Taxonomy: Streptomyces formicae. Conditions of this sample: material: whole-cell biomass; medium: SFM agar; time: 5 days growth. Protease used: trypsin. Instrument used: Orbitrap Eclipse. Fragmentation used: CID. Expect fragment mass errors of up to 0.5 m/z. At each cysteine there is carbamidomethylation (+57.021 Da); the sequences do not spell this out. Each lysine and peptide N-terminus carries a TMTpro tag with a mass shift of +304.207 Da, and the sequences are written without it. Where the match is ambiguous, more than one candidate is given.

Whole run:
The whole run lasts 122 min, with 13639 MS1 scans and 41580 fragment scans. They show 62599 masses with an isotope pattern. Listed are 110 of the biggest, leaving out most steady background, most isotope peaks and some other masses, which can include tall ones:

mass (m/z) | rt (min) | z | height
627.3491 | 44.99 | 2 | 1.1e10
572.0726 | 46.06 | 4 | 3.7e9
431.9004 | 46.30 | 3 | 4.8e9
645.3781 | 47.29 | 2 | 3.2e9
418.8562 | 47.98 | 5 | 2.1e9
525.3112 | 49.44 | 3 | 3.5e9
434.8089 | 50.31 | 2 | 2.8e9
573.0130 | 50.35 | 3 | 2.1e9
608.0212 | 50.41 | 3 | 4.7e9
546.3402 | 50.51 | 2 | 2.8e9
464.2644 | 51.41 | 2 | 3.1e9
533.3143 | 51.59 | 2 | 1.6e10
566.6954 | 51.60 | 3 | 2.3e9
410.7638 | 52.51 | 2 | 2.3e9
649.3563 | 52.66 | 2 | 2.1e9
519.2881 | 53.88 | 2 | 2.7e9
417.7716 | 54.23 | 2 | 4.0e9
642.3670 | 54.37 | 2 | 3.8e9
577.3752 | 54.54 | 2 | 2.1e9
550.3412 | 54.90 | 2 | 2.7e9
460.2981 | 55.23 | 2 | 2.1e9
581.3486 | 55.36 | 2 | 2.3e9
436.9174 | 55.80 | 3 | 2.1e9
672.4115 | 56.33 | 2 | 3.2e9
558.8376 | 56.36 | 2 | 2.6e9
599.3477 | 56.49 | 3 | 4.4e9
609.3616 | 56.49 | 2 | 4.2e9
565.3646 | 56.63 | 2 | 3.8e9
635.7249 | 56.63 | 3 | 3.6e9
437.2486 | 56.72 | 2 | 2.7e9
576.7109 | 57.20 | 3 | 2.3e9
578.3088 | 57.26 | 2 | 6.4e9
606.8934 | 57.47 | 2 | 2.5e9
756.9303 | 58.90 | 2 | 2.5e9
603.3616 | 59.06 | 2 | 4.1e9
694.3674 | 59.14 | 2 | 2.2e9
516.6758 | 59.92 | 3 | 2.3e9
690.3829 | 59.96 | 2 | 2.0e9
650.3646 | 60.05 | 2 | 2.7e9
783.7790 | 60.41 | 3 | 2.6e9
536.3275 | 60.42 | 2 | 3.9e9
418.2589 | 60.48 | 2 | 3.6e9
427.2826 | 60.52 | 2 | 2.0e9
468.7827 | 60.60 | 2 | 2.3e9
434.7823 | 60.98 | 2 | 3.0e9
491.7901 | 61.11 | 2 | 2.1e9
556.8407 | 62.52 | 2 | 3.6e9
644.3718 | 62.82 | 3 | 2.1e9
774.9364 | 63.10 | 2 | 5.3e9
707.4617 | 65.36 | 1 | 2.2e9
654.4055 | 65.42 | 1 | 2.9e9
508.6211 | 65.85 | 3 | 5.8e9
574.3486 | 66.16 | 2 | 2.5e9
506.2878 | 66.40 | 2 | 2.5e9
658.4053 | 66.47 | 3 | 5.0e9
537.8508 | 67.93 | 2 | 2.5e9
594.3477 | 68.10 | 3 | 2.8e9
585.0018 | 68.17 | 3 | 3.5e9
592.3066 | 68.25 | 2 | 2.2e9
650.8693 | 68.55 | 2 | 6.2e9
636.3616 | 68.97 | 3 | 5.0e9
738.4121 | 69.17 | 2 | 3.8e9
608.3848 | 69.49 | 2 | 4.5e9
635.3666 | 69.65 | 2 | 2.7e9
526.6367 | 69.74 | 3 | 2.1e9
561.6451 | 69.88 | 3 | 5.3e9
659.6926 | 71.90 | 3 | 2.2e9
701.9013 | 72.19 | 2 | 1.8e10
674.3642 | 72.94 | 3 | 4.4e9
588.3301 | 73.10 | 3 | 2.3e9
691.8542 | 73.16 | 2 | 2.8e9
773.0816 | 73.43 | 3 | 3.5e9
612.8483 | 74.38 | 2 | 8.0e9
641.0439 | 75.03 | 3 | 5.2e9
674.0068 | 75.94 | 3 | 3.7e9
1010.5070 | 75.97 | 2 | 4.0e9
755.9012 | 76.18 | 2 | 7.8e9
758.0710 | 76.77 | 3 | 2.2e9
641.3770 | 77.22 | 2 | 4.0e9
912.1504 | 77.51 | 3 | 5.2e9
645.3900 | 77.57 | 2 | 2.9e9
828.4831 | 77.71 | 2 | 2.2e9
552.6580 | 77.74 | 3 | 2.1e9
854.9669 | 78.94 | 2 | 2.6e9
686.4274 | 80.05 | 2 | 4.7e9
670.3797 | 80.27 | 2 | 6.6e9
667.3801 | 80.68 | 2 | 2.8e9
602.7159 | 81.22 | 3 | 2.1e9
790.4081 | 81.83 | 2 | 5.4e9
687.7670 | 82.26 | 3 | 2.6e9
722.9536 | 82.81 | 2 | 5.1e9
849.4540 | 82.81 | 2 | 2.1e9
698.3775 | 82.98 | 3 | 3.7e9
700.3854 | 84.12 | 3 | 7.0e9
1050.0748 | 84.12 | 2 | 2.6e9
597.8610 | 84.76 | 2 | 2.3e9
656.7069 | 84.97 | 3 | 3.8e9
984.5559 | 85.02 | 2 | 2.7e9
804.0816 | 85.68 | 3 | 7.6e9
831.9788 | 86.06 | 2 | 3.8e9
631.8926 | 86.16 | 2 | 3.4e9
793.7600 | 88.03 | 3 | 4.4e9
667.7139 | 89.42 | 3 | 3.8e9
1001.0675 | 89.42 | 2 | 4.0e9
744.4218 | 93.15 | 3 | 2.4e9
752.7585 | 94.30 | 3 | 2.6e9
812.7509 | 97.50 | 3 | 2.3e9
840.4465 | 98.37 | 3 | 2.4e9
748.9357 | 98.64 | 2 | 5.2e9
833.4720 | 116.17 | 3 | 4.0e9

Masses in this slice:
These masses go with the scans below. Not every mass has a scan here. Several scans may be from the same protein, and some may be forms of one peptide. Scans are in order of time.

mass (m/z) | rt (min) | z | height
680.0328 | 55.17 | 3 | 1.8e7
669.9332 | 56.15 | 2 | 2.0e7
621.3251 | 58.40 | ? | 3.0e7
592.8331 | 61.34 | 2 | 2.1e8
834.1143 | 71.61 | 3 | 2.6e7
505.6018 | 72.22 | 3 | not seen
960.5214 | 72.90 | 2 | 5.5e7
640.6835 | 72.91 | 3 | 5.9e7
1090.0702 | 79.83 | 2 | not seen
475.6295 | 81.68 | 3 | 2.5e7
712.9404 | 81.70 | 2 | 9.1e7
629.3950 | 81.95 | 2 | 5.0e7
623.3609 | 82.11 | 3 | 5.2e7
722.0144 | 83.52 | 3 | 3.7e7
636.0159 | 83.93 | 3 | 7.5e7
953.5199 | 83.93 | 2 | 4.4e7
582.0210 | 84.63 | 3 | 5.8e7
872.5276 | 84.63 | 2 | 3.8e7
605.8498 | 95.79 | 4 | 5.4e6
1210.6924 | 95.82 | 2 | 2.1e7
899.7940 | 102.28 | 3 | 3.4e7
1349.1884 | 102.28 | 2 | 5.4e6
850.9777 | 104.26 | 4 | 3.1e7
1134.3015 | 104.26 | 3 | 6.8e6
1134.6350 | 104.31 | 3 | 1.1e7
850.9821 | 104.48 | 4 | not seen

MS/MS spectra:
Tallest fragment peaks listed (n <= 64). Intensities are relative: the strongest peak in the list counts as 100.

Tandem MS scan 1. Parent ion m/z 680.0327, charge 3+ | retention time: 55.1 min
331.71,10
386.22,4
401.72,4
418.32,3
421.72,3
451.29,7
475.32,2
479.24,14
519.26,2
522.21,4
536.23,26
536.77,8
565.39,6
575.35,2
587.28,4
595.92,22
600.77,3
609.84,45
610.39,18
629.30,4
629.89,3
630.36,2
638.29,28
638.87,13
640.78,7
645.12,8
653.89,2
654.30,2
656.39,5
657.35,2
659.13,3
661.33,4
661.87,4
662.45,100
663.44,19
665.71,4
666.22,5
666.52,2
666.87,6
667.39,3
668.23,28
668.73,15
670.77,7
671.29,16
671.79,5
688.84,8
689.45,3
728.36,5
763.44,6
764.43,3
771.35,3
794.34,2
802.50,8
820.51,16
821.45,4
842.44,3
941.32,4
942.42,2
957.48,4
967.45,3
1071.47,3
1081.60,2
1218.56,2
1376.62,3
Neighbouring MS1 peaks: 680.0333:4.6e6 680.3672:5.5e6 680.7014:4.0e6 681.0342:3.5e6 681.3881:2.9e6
Peak annotations: 331.71 y3^2, 386.22 b4^2, 418.32 b1, 421.72 b5^2, 451.29 y1, 475.32 y6-18^2, 479.24 b6^2, 519.26 b2, 536.23 b7^2, 565.39 y2, 609.84 b8^2, 638.29 b9^2, 656.39 b3, 657.35 b3 isotope, 662.45 y3, 663.44 y3 isotope, 688.84 b10^2, 763.44 y4, 764.43 y4 isotope, 771.35 b4, 794.34 b12^2, 820.51 y5, 821.45 y5 isotope, 842.44 b5, 957.48 b6, 1071.47 b7, 1081.60 y7, 1218.56 b8, 1376.62 b10
Plausible peptides:
  ITHDADNFGTPNK (firm, 99%)
Source protein: Aminodeoxyfutalosine synthase (mqnE, A0A291QDU6)

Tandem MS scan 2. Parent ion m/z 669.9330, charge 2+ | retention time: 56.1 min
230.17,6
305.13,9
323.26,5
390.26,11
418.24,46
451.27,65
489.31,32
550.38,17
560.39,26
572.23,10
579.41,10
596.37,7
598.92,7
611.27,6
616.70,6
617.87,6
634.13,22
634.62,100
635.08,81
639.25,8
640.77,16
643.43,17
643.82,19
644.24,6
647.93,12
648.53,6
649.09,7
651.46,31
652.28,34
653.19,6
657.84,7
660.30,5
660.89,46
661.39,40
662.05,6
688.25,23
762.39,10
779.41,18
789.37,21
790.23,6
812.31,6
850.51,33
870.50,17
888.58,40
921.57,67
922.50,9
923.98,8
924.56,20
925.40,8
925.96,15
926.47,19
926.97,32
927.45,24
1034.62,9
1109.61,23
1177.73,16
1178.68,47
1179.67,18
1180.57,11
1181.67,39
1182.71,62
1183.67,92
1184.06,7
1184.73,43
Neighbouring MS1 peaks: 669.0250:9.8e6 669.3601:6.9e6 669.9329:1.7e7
Peak annotations: 390.26 a1, 418.24 b1, 451.27 y1, 489.31 b2, 550.38 y2, 560.39 b3, 651.46 y3, 660.89 precursor-18^2, 762.39 y4-17, 779.41 y4, 789.37 b5, 790.23 b5 isotope, 850.51 y5, 870.50 b6-18, 888.58 b6, 921.57 y6, 922.50 y6 isotope
Plausible peptides:
  LAAQTVK (firm, 99%)
Source protein: L-arabinose-binding periplasmic protein AraF (KY5_6804c, A0A291QJR7)

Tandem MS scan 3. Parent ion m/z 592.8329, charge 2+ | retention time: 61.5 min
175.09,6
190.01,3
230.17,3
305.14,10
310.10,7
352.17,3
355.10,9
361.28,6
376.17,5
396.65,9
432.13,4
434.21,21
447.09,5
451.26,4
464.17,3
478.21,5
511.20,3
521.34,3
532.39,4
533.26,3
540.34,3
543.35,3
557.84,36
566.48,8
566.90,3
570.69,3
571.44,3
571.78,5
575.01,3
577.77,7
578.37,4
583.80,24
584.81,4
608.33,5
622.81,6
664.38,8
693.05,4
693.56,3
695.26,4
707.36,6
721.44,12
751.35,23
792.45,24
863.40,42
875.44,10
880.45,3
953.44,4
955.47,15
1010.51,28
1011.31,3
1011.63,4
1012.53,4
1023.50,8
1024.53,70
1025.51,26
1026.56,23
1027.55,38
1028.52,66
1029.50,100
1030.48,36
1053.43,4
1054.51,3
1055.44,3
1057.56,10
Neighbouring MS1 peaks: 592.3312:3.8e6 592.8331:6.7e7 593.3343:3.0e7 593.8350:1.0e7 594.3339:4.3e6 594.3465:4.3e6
Peak annotations: 175.09 y1, 305.14 y2-17, 434.21 b1, 464.17 y4, 521.34 b2, 583.80 precursor-18^2, 608.33 b3, 664.38 y6, 721.44 b4, 751.35 y7, 792.45 b5, 863.40 b6, 1010.51 b7
Plausible peptides:
  ESSLAAFR (firm, 99%)
Source protein: Diaminobutyrate-pyruvate transaminase & L-2,4-diaminobutyrate decarboxylase (KY5_6408c, A0A291QIU2)

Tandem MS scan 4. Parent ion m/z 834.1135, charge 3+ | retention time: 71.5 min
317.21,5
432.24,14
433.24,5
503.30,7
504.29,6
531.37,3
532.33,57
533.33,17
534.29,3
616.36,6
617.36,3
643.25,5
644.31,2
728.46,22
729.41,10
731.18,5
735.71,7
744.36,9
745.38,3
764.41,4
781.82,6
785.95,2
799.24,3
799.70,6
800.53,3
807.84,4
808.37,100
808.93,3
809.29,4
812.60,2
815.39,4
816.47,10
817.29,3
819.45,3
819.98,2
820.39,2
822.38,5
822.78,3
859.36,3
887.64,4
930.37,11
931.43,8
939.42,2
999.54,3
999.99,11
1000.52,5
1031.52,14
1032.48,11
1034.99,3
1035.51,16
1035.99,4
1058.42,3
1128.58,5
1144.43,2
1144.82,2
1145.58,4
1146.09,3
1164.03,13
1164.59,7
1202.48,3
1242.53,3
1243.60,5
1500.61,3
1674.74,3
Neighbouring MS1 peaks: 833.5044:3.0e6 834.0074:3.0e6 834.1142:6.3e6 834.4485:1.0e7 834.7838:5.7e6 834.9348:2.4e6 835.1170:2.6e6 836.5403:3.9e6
Peak annotations: 317.21 y3, 432.24 y4, 503.30 y5, 532.33 b3, 533.33 b3 isotope, 616.36 y6, 617.36 y6 isotope, 728.46 b5, 729.41 b5 isotope, 744.36 y7, 745.38 y7 isotope, 785.95 b15^2, 815.39 y8, 930.37 y9, 931.43 y9 isotope, 999.99 b19^2, 1031.52 y10, 1032.48 y10 isotope, 1035.51 b20^2, 1164.03 b23^2
Plausible peptides:
  AGVPVVPGSSGSGLTDAQLADAAR (firm, 99%)
Source protein: Biotin-dependent 3-methylcrotonyl-coenzyme A carboxylase alpha1 subunit (KY5_2917, A0A291Q8X4)

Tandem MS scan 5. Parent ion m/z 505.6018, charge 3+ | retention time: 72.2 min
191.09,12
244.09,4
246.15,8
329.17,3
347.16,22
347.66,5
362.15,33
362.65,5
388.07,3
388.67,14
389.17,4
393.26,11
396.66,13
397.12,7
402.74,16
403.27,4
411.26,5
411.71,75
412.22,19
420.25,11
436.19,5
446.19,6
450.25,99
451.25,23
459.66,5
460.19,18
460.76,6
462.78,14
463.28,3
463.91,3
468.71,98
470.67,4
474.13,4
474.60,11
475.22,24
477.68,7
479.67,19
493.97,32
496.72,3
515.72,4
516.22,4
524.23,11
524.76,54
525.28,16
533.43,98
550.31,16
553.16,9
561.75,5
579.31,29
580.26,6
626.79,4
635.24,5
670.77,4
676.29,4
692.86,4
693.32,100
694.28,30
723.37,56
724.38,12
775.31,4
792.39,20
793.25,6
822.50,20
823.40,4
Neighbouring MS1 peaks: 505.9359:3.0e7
Peak annotations: 246.15 y2, 347.16 y6^2, 362.15 b1, 393.26 y3, 402.74 b5-18^2 or y7-18^2, 411.71 y7^2 or b5^2, 468.71 b6^2, 561.75 b8^2, 579.31 y5, 580.26 y5 isotope, 693.32 y6 or b4, 822.50 b5 or y7
Plausible peptides:
  GFLAENADFAR (firm, 98%)
Source protein: Biotin-dependent 3-methylcrotonyl-coenzyme A carboxylase alpha1 subunit (KY5_2917, A0A291Q8X4)

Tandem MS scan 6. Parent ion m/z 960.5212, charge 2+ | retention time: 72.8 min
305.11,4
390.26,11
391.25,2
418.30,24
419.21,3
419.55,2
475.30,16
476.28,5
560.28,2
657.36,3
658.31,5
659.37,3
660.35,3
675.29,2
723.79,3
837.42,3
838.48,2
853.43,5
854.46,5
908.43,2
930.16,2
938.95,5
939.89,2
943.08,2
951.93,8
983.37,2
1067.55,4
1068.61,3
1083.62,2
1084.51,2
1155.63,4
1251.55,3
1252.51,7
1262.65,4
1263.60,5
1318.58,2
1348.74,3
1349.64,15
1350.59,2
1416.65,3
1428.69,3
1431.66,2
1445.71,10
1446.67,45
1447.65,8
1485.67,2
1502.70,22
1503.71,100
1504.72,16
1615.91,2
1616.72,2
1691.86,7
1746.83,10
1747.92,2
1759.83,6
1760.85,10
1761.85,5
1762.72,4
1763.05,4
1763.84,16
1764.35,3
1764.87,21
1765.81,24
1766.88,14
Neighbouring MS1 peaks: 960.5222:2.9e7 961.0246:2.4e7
Peak annotations: 390.26 a1, 418.30 b1, 419.21 b1 isotope, 475.30 b2, 476.28 b2 isotope, 837.42 b6, 853.43 y7, 1067.55 b8, 1083.62 y9, 1251.55 y11, 1348.74 y12, 1428.69 y13-17, 1445.71 y13, 1485.67 y14-17, 1502.70 y14
Plausible peptides:
  IGPPPATESYLSVER (firm, 99%)
Source protein: Biotin-dependent 3-methylcrotonyl-coenzyme A carboxylase alpha1 subunit (KY5_2917, A0A291Q8X4)

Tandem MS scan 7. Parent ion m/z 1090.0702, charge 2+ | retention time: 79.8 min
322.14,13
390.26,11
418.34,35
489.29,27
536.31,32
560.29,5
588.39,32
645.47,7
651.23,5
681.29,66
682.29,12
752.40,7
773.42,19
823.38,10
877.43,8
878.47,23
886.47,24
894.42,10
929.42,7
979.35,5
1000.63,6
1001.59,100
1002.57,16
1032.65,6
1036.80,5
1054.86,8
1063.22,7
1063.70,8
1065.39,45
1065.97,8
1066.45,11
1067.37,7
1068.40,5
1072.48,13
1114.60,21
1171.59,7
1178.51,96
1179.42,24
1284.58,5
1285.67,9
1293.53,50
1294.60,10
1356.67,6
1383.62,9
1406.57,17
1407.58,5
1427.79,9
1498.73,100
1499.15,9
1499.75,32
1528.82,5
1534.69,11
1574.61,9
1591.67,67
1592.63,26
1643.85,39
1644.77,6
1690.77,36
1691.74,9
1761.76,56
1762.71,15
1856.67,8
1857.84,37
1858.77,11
Peak annotations: 390.26 a1, 418.34 b1, 489.29 b2, 536.31 y4, 560.29 a3, 588.39 b3, 645.47 b4, 651.23 y5, 752.40 y6, 773.42 b5, 823.38 y7, 886.47 b6, 894.42 y8, 1001.59 b7, 1002.57 b7 isotope, 1065.39 y10, 1114.60 b8, 1171.59 b9, 1178.51 y11, 1179.42 y11 isotope, 1285.67 b10, 1293.53 y12, 1294.60 y12 isotope, 1356.67 b11, 1406.57 y13, 1407.58 y13 isotope, 1427.79 b12, 1528.82 b13, 1534.69 y14, 1574.61 y15-17, 1591.67 y15, 1592.63 y15 isotope, 1643.85 b14, 1644.77 b14 isotope, 1690.77 y16, 1691.74 y16 isotope, 1761.76 y17, 1762.71 y17 isotope, 1857.84 b16-18, 1858.77 b16-18 isotope
Plausible peptides:
  IAVGQIDIGNAATDMTER (firm, 99%)
Source protein: Putative oxidoreductase (KY5_2289, A0A291Q748)

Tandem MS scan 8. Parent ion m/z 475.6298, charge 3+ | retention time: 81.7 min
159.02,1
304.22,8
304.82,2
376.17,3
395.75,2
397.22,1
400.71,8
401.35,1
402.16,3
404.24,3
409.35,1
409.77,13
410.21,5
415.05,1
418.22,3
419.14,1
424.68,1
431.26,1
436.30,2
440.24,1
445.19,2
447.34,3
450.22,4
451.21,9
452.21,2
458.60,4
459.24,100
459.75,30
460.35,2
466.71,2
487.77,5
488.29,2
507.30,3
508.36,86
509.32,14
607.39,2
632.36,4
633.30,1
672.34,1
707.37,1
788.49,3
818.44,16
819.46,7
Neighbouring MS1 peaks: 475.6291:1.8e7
Peak annotations: 304.22 y3^2, 376.17 a1, 400.71 b4-18^2, 404.24 b1, 409.77 b4^2, 450.22 b5-18^2, 451.21 y1, 452.21 y1 isotope, 459.24 b5^2, 487.77 b6^2, 508.36 y2, 509.32 y2 isotope, 607.39 y3, 632.36 b3, 633.30 b3 isotope, 818.44 b4, 819.46 b4 isotope
Plausible peptides:
  VIDWVGK (firm, 99%)
Source protein: Putative oxygenase subunit (KY5_5431, A0A291QFF6)

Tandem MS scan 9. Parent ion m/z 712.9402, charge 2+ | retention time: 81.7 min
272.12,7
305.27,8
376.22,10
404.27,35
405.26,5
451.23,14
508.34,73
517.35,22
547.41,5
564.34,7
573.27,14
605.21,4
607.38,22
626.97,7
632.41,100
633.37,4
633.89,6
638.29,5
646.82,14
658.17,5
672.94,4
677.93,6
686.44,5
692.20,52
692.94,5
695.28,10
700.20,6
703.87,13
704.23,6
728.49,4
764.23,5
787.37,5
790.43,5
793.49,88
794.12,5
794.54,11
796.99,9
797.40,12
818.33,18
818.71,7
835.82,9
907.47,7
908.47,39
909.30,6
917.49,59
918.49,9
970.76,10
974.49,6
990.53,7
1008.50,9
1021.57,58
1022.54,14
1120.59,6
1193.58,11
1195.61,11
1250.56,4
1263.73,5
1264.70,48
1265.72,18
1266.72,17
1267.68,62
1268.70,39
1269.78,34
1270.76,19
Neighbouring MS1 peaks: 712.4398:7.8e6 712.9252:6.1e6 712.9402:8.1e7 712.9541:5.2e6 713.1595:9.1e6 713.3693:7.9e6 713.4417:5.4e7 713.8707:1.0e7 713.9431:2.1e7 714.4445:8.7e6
The same neutral mass as scan 8, in a different charge state and at about the same time. The peaks in common include scan 8's b1, b3, b4, y1, y2 and y3.
Peak annotations: 376.22 a1, 404.27 b1, 405.26 b1 isotope, 451.23 y1, 508.34 y2, 517.35 b2, 607.38 y3, 632.41 b3, 633.37 b3 isotope, 703.87 precursor-18^2, 790.43 a4, 793.49 y4, 818.33 b4, 908.47 y5, 909.30 y5 isotope, 917.49 b5, 918.49 b5 isotope, 974.49 b6, 1021.57 y6, 1022.54 y6 isotope
Plausible peptides:
  VIDWVGK (firm, 99%)
Source protein: Putative oxygenase subunit (KY5_5431, A0A291QFF6)

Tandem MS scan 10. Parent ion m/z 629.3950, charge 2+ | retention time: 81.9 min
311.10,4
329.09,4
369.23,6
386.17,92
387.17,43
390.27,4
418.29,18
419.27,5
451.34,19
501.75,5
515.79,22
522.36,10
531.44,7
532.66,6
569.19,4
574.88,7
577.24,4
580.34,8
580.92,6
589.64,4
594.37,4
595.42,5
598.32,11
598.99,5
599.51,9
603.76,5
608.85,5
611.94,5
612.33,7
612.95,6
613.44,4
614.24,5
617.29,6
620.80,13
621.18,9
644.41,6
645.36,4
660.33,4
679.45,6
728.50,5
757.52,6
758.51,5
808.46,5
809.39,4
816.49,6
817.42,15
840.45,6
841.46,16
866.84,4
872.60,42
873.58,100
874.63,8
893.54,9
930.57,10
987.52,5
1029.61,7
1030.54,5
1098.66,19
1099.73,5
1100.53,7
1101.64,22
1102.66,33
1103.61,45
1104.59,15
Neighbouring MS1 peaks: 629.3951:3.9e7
Peak annotations: 311.10 y3-18, 329.09 y3, 369.23 y4-17, 386.17 y4, 390.27 a1, 418.29 b1, 419.27 b1 isotope, 531.44 b2, 614.24 y6, 644.41 b3, 757.52 b4, 840.45 y8, 872.60 b5
Plausible peptides:
  LLLIDGGPR (firm, 98%)
Source protein: Cysteine dioxygenase (KY5_6357c, A0A291QIV5)

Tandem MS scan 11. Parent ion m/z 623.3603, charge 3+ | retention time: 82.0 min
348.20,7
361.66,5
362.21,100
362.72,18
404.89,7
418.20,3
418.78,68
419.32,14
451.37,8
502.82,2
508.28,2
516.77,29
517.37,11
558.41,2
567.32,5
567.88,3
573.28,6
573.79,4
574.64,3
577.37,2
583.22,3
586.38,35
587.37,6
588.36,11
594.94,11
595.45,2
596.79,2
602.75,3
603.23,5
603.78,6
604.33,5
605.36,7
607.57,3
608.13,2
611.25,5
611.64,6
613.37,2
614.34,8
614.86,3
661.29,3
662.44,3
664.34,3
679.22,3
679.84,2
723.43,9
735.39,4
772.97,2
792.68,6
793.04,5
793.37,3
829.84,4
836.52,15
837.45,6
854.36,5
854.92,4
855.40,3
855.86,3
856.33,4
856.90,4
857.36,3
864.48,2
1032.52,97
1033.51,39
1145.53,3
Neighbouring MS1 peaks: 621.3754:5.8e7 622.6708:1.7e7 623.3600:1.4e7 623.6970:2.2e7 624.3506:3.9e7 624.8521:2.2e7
Peak annotations: 348.20 a1, 362.21 b4^2, 418.78 b5^2, 502.82 b7^2, 516.77 y10^2, 573.28 y11^2, 577.37 y5, 586.38 b3, 587.37 b3 isotope, 664.34 y6, 723.43 b4, 735.39 y7, 836.52 b5, 837.45 b5 isotope, 864.48 y8, 1032.52 y10, 1033.51 y10 isotope, 1145.53 y11
Plausible peptides:
  APLHIPAEASAFLAR (firm, 98%)
Source protein: Uncharacterized protein (KY5_4693c, A0A291QDD6)

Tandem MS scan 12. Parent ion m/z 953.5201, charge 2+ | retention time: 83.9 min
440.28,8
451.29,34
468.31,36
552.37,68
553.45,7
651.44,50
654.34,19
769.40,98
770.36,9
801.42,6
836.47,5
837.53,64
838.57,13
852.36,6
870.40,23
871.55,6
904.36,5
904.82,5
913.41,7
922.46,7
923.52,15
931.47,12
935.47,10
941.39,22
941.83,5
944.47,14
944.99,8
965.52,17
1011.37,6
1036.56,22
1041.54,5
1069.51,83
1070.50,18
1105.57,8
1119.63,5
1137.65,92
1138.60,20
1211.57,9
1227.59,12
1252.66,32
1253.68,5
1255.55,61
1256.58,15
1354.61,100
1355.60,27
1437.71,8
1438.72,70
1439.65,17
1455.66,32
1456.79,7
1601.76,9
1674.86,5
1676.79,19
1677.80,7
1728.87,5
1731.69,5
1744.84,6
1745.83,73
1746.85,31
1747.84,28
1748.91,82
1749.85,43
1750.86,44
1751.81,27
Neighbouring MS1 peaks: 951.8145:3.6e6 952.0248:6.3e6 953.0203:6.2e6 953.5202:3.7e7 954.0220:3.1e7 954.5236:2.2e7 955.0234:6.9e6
Peak annotations: 440.28 a1, 451.29 y1, 468.31 b1, 552.37 y2, 553.45 y2 isotope, 651.44 y3, 654.34 b2, 769.40 b3, 770.36 b3 isotope, 837.53 y4, 838.57 y4 isotope, 852.36 b4-18, 870.40 b4, 871.55 b4 isotope, 913.41 a5, 923.52 b5-18, 941.39 b5, 944.47 precursor-18^2, 965.52 y5, 1036.56 y6, 1041.54 a6, 1069.51 b6, 1070.50 b6 isotope, 1119.63 y7-18, 1137.65 y7, 1138.60 y7 isotope, 1227.59 a7, 1252.66 y8, 1253.68 y8 isotope, 1255.55 b7, 1256.58 b7 isotope, 1354.61 b8, 1355.60 b8 isotope, 1437.71 b9-18, 1438.72 y9, 1439.65 y9 isotope, 1455.66 b9, 1456.79 b9 isotope
Plausible peptides:
  YWDTAQWVTK (firm, 99%)
Source protein: Putative oxygenase subunit (KY5_5431, A0A291QFF6)

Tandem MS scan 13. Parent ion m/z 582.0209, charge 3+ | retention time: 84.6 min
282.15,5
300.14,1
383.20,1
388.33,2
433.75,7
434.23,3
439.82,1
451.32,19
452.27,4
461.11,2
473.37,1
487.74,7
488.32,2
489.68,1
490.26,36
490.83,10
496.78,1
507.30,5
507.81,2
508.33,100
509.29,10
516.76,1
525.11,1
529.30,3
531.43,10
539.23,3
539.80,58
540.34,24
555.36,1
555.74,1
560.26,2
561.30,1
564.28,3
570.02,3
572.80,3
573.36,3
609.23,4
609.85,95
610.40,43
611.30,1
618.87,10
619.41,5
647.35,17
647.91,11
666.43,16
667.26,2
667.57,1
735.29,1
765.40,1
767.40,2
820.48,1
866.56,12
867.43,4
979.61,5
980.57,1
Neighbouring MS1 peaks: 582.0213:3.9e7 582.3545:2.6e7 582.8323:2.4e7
Peak annotations: 433.75 b5^2, 451.32 y1, 452.27 y1 isotope, 490.26 b6^2 or y2-18, 508.33 y2, 509.29 y2 isotope, 539.23 b2, 539.80 b7^2, 609.85 b9-18^2, 618.87 b9^2, 647.35 b10^2, 666.43 y4, 667.26 y4 isotope, 767.40 b4, 866.56 b5, 867.43 b5 isotope, 979.61 b6, 980.57 b6 isotope
Plausible peptides:
  AYDLVLVSAGK (firm, 99%)
Source protein: Putative oxygenase subunit (KY5_5431, A0A291QFF6)

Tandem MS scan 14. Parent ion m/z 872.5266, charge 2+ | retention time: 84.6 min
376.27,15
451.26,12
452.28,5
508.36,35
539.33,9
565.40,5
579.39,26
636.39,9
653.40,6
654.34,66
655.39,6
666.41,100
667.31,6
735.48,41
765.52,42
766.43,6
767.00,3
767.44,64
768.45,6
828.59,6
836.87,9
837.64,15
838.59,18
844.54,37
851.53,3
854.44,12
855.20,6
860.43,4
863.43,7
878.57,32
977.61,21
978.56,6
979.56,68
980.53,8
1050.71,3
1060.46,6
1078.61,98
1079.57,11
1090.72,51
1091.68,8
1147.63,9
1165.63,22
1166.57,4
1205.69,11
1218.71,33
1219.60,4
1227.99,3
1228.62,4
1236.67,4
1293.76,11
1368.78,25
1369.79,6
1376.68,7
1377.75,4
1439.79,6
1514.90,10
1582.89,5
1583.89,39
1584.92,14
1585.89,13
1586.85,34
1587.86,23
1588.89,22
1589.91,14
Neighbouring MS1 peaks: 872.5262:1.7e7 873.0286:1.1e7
Same neutral mass as scan 13, at another charge and at about the same time. The peaks in common include that scan's b2, b4, b6, y1, y2 and y4.
Peak annotations: 376.27 b1, 451.26 y1, 452.28 y1 isotope, 508.36 y2, 539.33 b2, 579.39 y3, 636.39 b3-18, 654.34 b3, 655.39 b3 isotope, 666.41 y4, 667.31 y4 isotope, 765.52 y5, 766.43 y5 isotope, 767.44 b4, 768.45 b4 isotope, 860.43 y6-18, 863.43 precursor-18^2, 878.57 y6, 977.61 y7, 978.56 y7 isotope, 979.56 b6, 980.53 b6 isotope, 1050.71 a7, 1078.61 b7, 1079.57 b7 isotope, 1090.72 y8, 1091.68 y8 isotope, 1147.63 b8-18, 1165.63 b8, 1166.57 b8 isotope, 1205.69 y9, 1218.71 b9-18, 1219.60 b9-18 isotope, 1236.67 b9, 1293.76 b10, 1368.78 y10, 1369.79 y10 isotope
Plausible peptides:
  AYDLVLVSAGK (firm, 99%)
Source protein: Putative oxygenase subunit (KY5_5431, A0A291QFF6)

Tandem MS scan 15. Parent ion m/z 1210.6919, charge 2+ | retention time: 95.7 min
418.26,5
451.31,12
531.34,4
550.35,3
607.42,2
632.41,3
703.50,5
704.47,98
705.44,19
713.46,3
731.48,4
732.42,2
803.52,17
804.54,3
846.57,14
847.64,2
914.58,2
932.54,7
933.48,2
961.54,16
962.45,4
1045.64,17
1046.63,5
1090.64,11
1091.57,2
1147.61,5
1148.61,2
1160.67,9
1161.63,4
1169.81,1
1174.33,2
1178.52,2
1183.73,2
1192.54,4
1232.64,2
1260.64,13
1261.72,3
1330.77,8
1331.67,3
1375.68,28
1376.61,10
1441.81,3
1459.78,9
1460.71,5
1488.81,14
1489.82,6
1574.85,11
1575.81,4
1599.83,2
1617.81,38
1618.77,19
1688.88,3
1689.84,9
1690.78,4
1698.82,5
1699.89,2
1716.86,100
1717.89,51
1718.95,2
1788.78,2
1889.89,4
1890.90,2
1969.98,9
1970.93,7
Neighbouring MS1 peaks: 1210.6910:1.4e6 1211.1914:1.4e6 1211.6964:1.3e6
Peak annotations: 418.26 b1, 451.31 y1, 531.34 b2, 550.35 y2, 607.42 y3, 632.41 b3, 703.50 a4, 704.47 y4, 705.44 y4 isotope, 713.46 b4-18, 731.48 b4, 732.42 b4 isotope, 803.52 y5, 804.54 y5 isotope, 846.57 b5, 847.64 b5 isotope, 914.58 y6-18, 932.54 y6, 961.54 b6, 962.45 b6 isotope, 1045.64 y7, 1046.63 y7 isotope, 1090.64 b7, 1091.57 b7 isotope, 1147.61 b8, 1148.61 b8 isotope, 1160.67 y8, 1161.63 y8 isotope, 1260.64 b9, 1261.72 b9 isotope, 1330.77 y10, 1331.67 y10 isotope, 1375.68 b10, 1376.61 b10 isotope, 1441.81 y11-18, 1459.78 y11, 1460.71 y11 isotope, 1488.81 b11, 1489.82 b11 isotope, 1574.85 y12, 1575.81 y12 isotope, 1599.83 b12-18, 1617.81 b12, 1618.77 b12 isotope, 1688.88 a13, 1689.84 y13, 1690.78 y13 isotope, 1698.82 b13-18, 1716.86 b13, 1717.89 b13 isotope, 1889.89 y15, 1890.90 y15 isotope, 1969.98 b16, 1970.93 b16 isotope
Plausible peptides:
  ILTVDDEGLDLEVPGVK (firm, 99%)
Source protein: Ribosome maturation factor RimP (rimP, A0A291QH75)

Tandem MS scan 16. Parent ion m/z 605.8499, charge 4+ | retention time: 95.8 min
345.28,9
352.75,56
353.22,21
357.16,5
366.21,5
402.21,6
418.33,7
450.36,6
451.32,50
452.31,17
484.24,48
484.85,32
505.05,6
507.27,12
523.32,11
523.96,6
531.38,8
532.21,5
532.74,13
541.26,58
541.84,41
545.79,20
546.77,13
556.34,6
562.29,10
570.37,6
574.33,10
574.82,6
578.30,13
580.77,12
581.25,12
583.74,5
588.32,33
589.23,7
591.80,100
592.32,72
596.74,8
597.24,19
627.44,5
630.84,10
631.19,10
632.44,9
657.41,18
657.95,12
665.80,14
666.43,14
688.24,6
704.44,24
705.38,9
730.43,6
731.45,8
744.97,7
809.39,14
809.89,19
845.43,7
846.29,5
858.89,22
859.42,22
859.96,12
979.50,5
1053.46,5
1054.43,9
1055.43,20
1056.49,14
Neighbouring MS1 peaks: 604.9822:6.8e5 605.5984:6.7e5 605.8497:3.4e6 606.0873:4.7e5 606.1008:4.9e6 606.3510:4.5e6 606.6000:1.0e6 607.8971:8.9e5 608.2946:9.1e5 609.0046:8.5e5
The same neutral mass as scan 15, at another charge and at about the same time. The peaks in common include scan 15's b1, b2, b4, y1 and y4.
Peak annotations: 352.75 y4^2, 418.33 b1, 451.32 y1, 452.31 y1 isotope, 523.32 y7^2, 531.38 b2, 574.33 b8^2, 581.25 y8^2, 630.84 b9^2, 665.80 y10^2, 704.44 y4, 705.38 y4 isotope, 730.43 y11^2, 731.45 b4, 744.97 b11^2, 809.89 b12^2, 845.43 y13^2, 859.42 b13^2
Plausible peptides:
  ILTVDDEGLDLEVPGVK (firm, 99%)
Source protein: Ribosome maturation factor RimP (rimP, A0A291QH75)

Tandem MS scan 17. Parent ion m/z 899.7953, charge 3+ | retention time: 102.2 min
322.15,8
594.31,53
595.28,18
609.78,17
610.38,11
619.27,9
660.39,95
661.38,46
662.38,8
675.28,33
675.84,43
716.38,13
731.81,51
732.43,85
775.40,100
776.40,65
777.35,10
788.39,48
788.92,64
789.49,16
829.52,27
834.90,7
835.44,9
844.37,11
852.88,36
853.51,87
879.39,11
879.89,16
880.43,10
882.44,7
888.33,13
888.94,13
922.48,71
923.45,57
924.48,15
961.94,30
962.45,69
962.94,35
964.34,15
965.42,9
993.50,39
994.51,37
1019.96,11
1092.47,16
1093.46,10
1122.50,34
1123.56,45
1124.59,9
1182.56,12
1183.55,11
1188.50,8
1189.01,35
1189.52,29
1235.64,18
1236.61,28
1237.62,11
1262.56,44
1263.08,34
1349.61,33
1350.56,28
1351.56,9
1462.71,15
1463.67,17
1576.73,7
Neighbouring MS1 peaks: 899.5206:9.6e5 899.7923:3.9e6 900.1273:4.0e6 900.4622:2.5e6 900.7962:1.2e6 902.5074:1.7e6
Peak annotations: 322.15 y2, 594.31 b3, 595.28 b3 isotope, 660.39 y5, 661.38 y5 isotope, 675.28 b11^2 or y11^2, 731.81 b12^2 or y12^2, 775.40 y6, 776.40 y6 isotope, 788.39 b13^2, 835.44 b6, 844.37 b14-18^2 or b14-17^2, 852.88 b14^2, 879.39 b15-18^2, 888.94 b15^2, 922.48 y7, 962.45 b16^2, 964.34 b7, 965.42 b7 isotope, 993.50 y8, 1019.96 b17^2, 1092.47 b8, 1093.46 b8 isotope, 1122.50 y9, 1189.01 b20^2, 1235.64 y10, 1236.61 b10, 1237.62 b10 isotope, 1262.56 b21^2, 1349.61 b11, 1350.56 b11 isotope, 1462.71 b12, 1463.67 b12 isotope
Plausible peptides:
  SSDPGSEQSGLLLEAFDPQLFR (firm, 99%)
Source protein: Diaminobutyrate-pyruvate transaminase & L-2,4-diaminobutyrate decarboxylase (KY5_6408c, A0A291QIU2)

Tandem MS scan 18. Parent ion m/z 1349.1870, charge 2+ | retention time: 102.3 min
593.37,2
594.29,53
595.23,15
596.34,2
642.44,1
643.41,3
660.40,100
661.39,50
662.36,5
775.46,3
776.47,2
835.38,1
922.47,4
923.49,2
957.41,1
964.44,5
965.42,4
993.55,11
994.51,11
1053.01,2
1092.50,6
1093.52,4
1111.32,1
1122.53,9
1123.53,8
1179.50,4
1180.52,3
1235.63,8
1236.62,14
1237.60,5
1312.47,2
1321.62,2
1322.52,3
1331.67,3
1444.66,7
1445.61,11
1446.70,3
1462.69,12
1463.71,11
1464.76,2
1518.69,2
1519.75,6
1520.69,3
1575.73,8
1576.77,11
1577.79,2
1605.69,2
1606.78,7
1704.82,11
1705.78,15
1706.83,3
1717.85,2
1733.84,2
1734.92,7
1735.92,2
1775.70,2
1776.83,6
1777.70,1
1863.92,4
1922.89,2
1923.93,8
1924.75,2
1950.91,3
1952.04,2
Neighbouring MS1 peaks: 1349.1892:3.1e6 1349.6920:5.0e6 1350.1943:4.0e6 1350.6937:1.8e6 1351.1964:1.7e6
The same neutral mass as scan 17, in a different charge state and at about the same time. The peaks in common include that scan's b10, b12, y5, y6, y7, y8, y9 and y10.
Peak annotations: 594.29 b3, 595.23 b3 isotope, 643.41 y5-17, 660.40 y5, 661.39 y5 isotope, 775.46 y6, 835.38 b6, 922.47 y7, 923.49 y7 isotope, 964.44 b7, 965.42 b7 isotope, 993.55 y8, 1092.50 b8, 1093.52 b8 isotope, 1122.53 y9, 1179.50 b9, 1180.52 b9 isotope, 1235.63 y10, 1236.62 b10, 1237.60 b10 isotope, 1445.61 b12-17, 1446.70 b12-17 isotope, 1462.69 b12, 1463.71 b12 isotope, 1518.69 y13, 1575.73 b13, 1704.82 b14, 1705.78 b14 isotope, 1733.84 y15, 1922.89 b16
Plausible peptides:
  SSDPGSEQSGLLLEAFDPQLFR (firm, 99%)
Source protein: Diaminobutyrate-pyruvate transaminase & L-2,4-diaminobutyrate decarboxylase (KY5_6408c, A0A291QIU2)

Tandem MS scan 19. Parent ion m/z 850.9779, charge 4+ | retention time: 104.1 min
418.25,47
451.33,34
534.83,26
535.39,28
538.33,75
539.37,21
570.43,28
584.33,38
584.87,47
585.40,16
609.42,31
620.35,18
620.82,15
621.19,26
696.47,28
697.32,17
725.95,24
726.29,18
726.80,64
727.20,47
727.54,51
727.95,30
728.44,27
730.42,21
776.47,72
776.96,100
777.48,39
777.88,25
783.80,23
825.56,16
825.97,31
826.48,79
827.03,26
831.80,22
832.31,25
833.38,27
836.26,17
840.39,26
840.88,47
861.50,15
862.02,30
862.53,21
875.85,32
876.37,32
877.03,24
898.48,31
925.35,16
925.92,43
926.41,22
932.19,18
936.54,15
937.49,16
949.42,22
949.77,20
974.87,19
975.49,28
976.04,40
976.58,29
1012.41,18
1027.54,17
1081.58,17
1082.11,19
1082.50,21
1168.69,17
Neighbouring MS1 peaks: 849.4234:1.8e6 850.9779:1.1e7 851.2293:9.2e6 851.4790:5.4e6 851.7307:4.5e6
Peak annotations: 418.25 b1, 451.33 y1, 538.33 y2, 539.37 y2 isotope, 570.43 y9^2, 609.42 y3, 620.82 y10^2, 696.47 y4, 725.95 y12^2, 826.48 b15^2, 840.39 y14^2, 862.02 b16^2, 875.85 y15^2, 898.48 b7, 925.92 y16^2, 936.54 y7-18, 937.49 y7-17, 976.04 b18^2, 1082.11 y19^2
Plausible peptides:
  LPGGGLVLGVADVVVANDPITGQGSNSASK (firm, 99%)
Source protein: Putative oxygenase subunit (KY5_5431, A0A291QFF6)

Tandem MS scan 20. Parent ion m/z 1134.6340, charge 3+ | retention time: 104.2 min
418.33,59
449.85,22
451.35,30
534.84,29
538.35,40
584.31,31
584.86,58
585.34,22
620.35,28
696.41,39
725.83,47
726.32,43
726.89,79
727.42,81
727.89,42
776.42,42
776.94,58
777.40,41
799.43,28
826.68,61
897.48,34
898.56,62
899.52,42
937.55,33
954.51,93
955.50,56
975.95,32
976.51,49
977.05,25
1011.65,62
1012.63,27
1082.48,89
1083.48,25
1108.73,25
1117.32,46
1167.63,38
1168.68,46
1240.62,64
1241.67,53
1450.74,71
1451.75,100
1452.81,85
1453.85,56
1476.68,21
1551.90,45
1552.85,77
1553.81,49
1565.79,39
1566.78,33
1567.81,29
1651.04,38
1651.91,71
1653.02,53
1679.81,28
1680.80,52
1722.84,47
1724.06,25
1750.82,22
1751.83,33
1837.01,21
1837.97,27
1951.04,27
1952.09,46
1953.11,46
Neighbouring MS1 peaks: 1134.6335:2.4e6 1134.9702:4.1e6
Peak annotations: 418.33 b1, 451.35 y1, 534.84 b9^2, 538.35 y2, 696.41 y4, 725.83 y12^2, 799.43 b6, 897.48 y6, 898.56 b7, 899.52 b7 isotope, 954.51 y7, 955.50 y7 isotope, 976.51 b18^2, 1011.65 b8, 1012.63 b8 isotope, 1082.48 y8, 1083.48 y8 isotope, 1108.73 y20-18^2, 1240.62 y10, 1241.67 y10 isotope, 1450.74 y12, 1551.90 b14, 1565.79 y13, 1566.78 y13 isotope, 1651.04 b15, 1679.81 y14, 1750.82 y15, 1951.04 b18
Plausible peptides:
  LPGGGLVLGVADVVVANDPITGQGSNSASK picked at isotope +1 (fair, 80%)
Source protein: Putative oxygenase subunit (KY5_5431, A0A291QFF6), if the peptide is right

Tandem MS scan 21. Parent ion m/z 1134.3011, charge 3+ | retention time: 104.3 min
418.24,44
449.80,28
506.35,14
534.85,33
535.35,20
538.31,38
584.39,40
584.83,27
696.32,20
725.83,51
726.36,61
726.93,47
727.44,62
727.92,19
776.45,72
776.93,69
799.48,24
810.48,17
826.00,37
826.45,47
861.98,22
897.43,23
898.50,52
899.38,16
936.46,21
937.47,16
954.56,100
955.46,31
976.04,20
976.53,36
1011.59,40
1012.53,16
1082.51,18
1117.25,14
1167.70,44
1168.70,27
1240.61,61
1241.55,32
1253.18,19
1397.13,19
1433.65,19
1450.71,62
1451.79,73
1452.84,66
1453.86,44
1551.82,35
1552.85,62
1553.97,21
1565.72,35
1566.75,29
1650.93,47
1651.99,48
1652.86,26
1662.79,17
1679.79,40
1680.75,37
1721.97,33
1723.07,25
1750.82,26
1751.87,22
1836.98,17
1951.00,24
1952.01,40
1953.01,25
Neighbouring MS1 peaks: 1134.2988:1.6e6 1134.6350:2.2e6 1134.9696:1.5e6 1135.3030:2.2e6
The same neutral mass as scan 19, at another charge and at about the same time. Shared peaks include that scan's b1, b7, b15^2, b16^2, b18^2, y2, y4 and y12^2.
Peak annotations: 418.24 b1, 506.35 b8^2, 538.31 y2, 696.32 y4, 725.83 y12^2, 799.48 b6, 810.48 y5, 826.45 b15^2, 861.98 b16^2, 897.43 y6, 898.50 b7, 899.38 b7 isotope, 936.46 y7-18, 954.56 y7, 955.46 y7 isotope, 976.53 b18^2, 1011.59 b8, 1012.53 b8 isotope, 1082.51 y8, 1167.70 b10, 1168.70 b10 isotope, 1240.61 y10, 1241.55 y10 isotope, 1253.18 b24^2, 1397.13 b27^2, 1433.65 y12-17, 1450.71 y12, 1551.82 b14, 1565.72 y13, 1566.75 y13 isotope, 1650.93 b15, 1651.99 b15 isotope, 1662.79 y14-17, 1679.79 y14, 1680.75 y14 isotope, 1721.97 b16, 1723.07 b16 isotope, 1750.82 y15, 1751.87 y15 isotope, 1951.00 b18
Plausible peptides:
  LPGGGLVLGVADVVVANDPITGQGSNSASK (firm, 99%)
Source protein: Putative oxygenase subunit (KY5_5431, A0A291QFF6)

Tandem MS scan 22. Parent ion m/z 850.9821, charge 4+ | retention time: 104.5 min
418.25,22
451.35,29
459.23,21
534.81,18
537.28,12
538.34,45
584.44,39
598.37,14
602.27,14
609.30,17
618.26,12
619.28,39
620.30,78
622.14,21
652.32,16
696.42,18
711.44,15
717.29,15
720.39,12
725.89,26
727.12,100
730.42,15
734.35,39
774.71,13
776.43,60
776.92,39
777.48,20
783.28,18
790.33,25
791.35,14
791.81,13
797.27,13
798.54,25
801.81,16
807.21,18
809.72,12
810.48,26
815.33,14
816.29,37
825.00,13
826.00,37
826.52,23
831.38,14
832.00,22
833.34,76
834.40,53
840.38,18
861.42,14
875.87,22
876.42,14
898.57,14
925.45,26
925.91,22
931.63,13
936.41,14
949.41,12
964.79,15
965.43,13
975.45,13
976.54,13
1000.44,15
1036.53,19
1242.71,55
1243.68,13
Same precursor as scan 19 and at about the same time. The peaks in common include scan 19's b7, b15^2, y1, y2, y3, y4, y15^2 and y16^2.
Peak annotations: 418.25 b1, 451.35 y1, 538.34 y2, 609.30 y3, 696.42 y4, 727.12 b13^2, 810.48 y5, 826.00 b15^2, 875.87 y15^2, 898.57 b7, 925.45 y16^2
Plausible peptides:
  LPGGGLVLGVADVVVANDPITGQGSNSASK (good, 90%)
Source protein: Putative oxygenase subunit (KY5_5431, A0A291QFF6)

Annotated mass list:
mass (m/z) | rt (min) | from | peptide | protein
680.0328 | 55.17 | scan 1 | ITHDADNFGTPNK | mqnE
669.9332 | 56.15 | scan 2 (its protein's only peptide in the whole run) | LAAQTVK | L-arabinose-binding periplasmic protein AraF (A0A291QJR7) (rests on one peptide)
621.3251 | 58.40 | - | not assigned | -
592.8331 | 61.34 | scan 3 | ESSLAAFR | Diaminobutyrate-pyruvate transaminase & L-2,4-diaminobutyrate decarboxylase (A0A291QIU2)
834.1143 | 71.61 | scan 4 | AGVPVVPGSSGSGLTDAQLADAAR | Biotin-dependent 3-methylcrotonyl-coenzyme A carboxylase alpha1 subunit (A0A291Q8X4)
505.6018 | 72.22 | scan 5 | GFLAENADFAR | Biotin-dependent 3-methylcrotonyl-coenzyme A carboxylase alpha1 subunit (A0A291Q8X4)
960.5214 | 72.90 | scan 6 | IGPPPATESYLSVER | Biotin-dependent 3-methylcrotonyl-coenzyme A carboxylase alpha1 subunit (A0A291Q8X4)
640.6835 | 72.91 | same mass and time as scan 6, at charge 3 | IGPPPATESYLSVER | Biotin-dependent 3-methylcrotonyl-coenzyme A carboxylase alpha1 subunit (A0A291Q8X4)
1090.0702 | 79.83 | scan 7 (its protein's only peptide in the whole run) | IAVGQIDIGNAATDMTER | Putative oxidoreductase (A0A291Q748) (rests on one peptide)
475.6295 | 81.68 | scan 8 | VIDWVGK | Putative oxygenase subunit (A0A291QFF6)
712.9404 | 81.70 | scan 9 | VIDWVGK | Putative oxygenase subunit (A0A291QFF6)
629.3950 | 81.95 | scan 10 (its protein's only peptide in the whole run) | LLLIDGGPR | Cysteine dioxygenase (A0A291QIV5) (rests on one peptide)
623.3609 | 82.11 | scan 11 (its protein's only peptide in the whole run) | APLHIPAEASAFLAR | Uncharacterized protein (A0A291QDD6) (rests on one peptide)
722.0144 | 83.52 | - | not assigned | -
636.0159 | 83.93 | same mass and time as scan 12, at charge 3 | YWDTAQWVTK | Putative oxygenase subunit (A0A291QFF6)
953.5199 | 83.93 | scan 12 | YWDTAQWVTK | Putative oxygenase subunit (A0A291QFF6)
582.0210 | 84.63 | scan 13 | AYDLVLVSAGK | Putative oxygenase subunit (A0A291QFF6)
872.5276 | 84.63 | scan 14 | AYDLVLVSAGK | Putative oxygenase subunit (A0A291QFF6)
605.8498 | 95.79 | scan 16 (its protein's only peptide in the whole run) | ILTVDDEGLDLEVPGVK | rimP (rests on one peptide)
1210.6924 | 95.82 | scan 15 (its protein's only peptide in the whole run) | ILTVDDEGLDLEVPGVK | rimP (rests on one peptide)
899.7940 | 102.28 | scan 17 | SSDPGSEQSGLLLEAFDPQLFR | Diaminobutyrate-pyruvate transaminase & L-2,4-diaminobutyrate decarboxylase (A0A291QIU2)
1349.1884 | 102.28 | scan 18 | SSDPGSEQSGLLLEAFDPQLFR | Diaminobutyrate-pyruvate transaminase & L-2,4-diaminobutyrate decarboxylase (A0A291QIU2)
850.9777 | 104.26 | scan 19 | LPGGGLVLGVADVVVANDPITGQGSNSASK | Putative oxygenase subunit (A0A291QFF6)
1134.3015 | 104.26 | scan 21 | LPGGGLVLGVADVVVANDPITGQGSNSASK | Putative oxygenase subunit (A0A291QFF6)
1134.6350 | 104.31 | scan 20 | LPGGGLVLGVADVVVANDPITGQGSNSASK picked at isotope +1 (uncertain) | Putative oxygenase subunit (A0A291QFF6), if the peptide is right
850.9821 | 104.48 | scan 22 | LPGGGLVLGVADVVVANDPITGQGSNSASK | Putative oxygenase subunit (A0A291QFF6)

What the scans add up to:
- Scans 3, 17 and 18: 2 peptides of Diaminobutyrate-pyruvate transaminase & L-2,4-diaminobutyrate decarboxylase (KY5_6408c, A0A291QIU2). These scans cover residues 6-27 and 337-344 of its 508 residues.
- Scans 4, 5 and 6: 3 peptides of Biotin-dependent 3-methylcrotonyl-coenzyme A carboxylase alpha1 subunit (KY5_2917, A0A291Q8X4). These scans cover residues 51-65, 83-93 and 126-149 of its 651 residues.
- Scans 8, 9, 12, 13, 14, 19, 21 and 22: 4 peptides of Putative oxygenase subunit (KY5_5431, A0A291QFF6). These scans cover residues 87-93, 137-147, 284-313 and 342-351 of its 412 residues. Scan 20 may belong here too.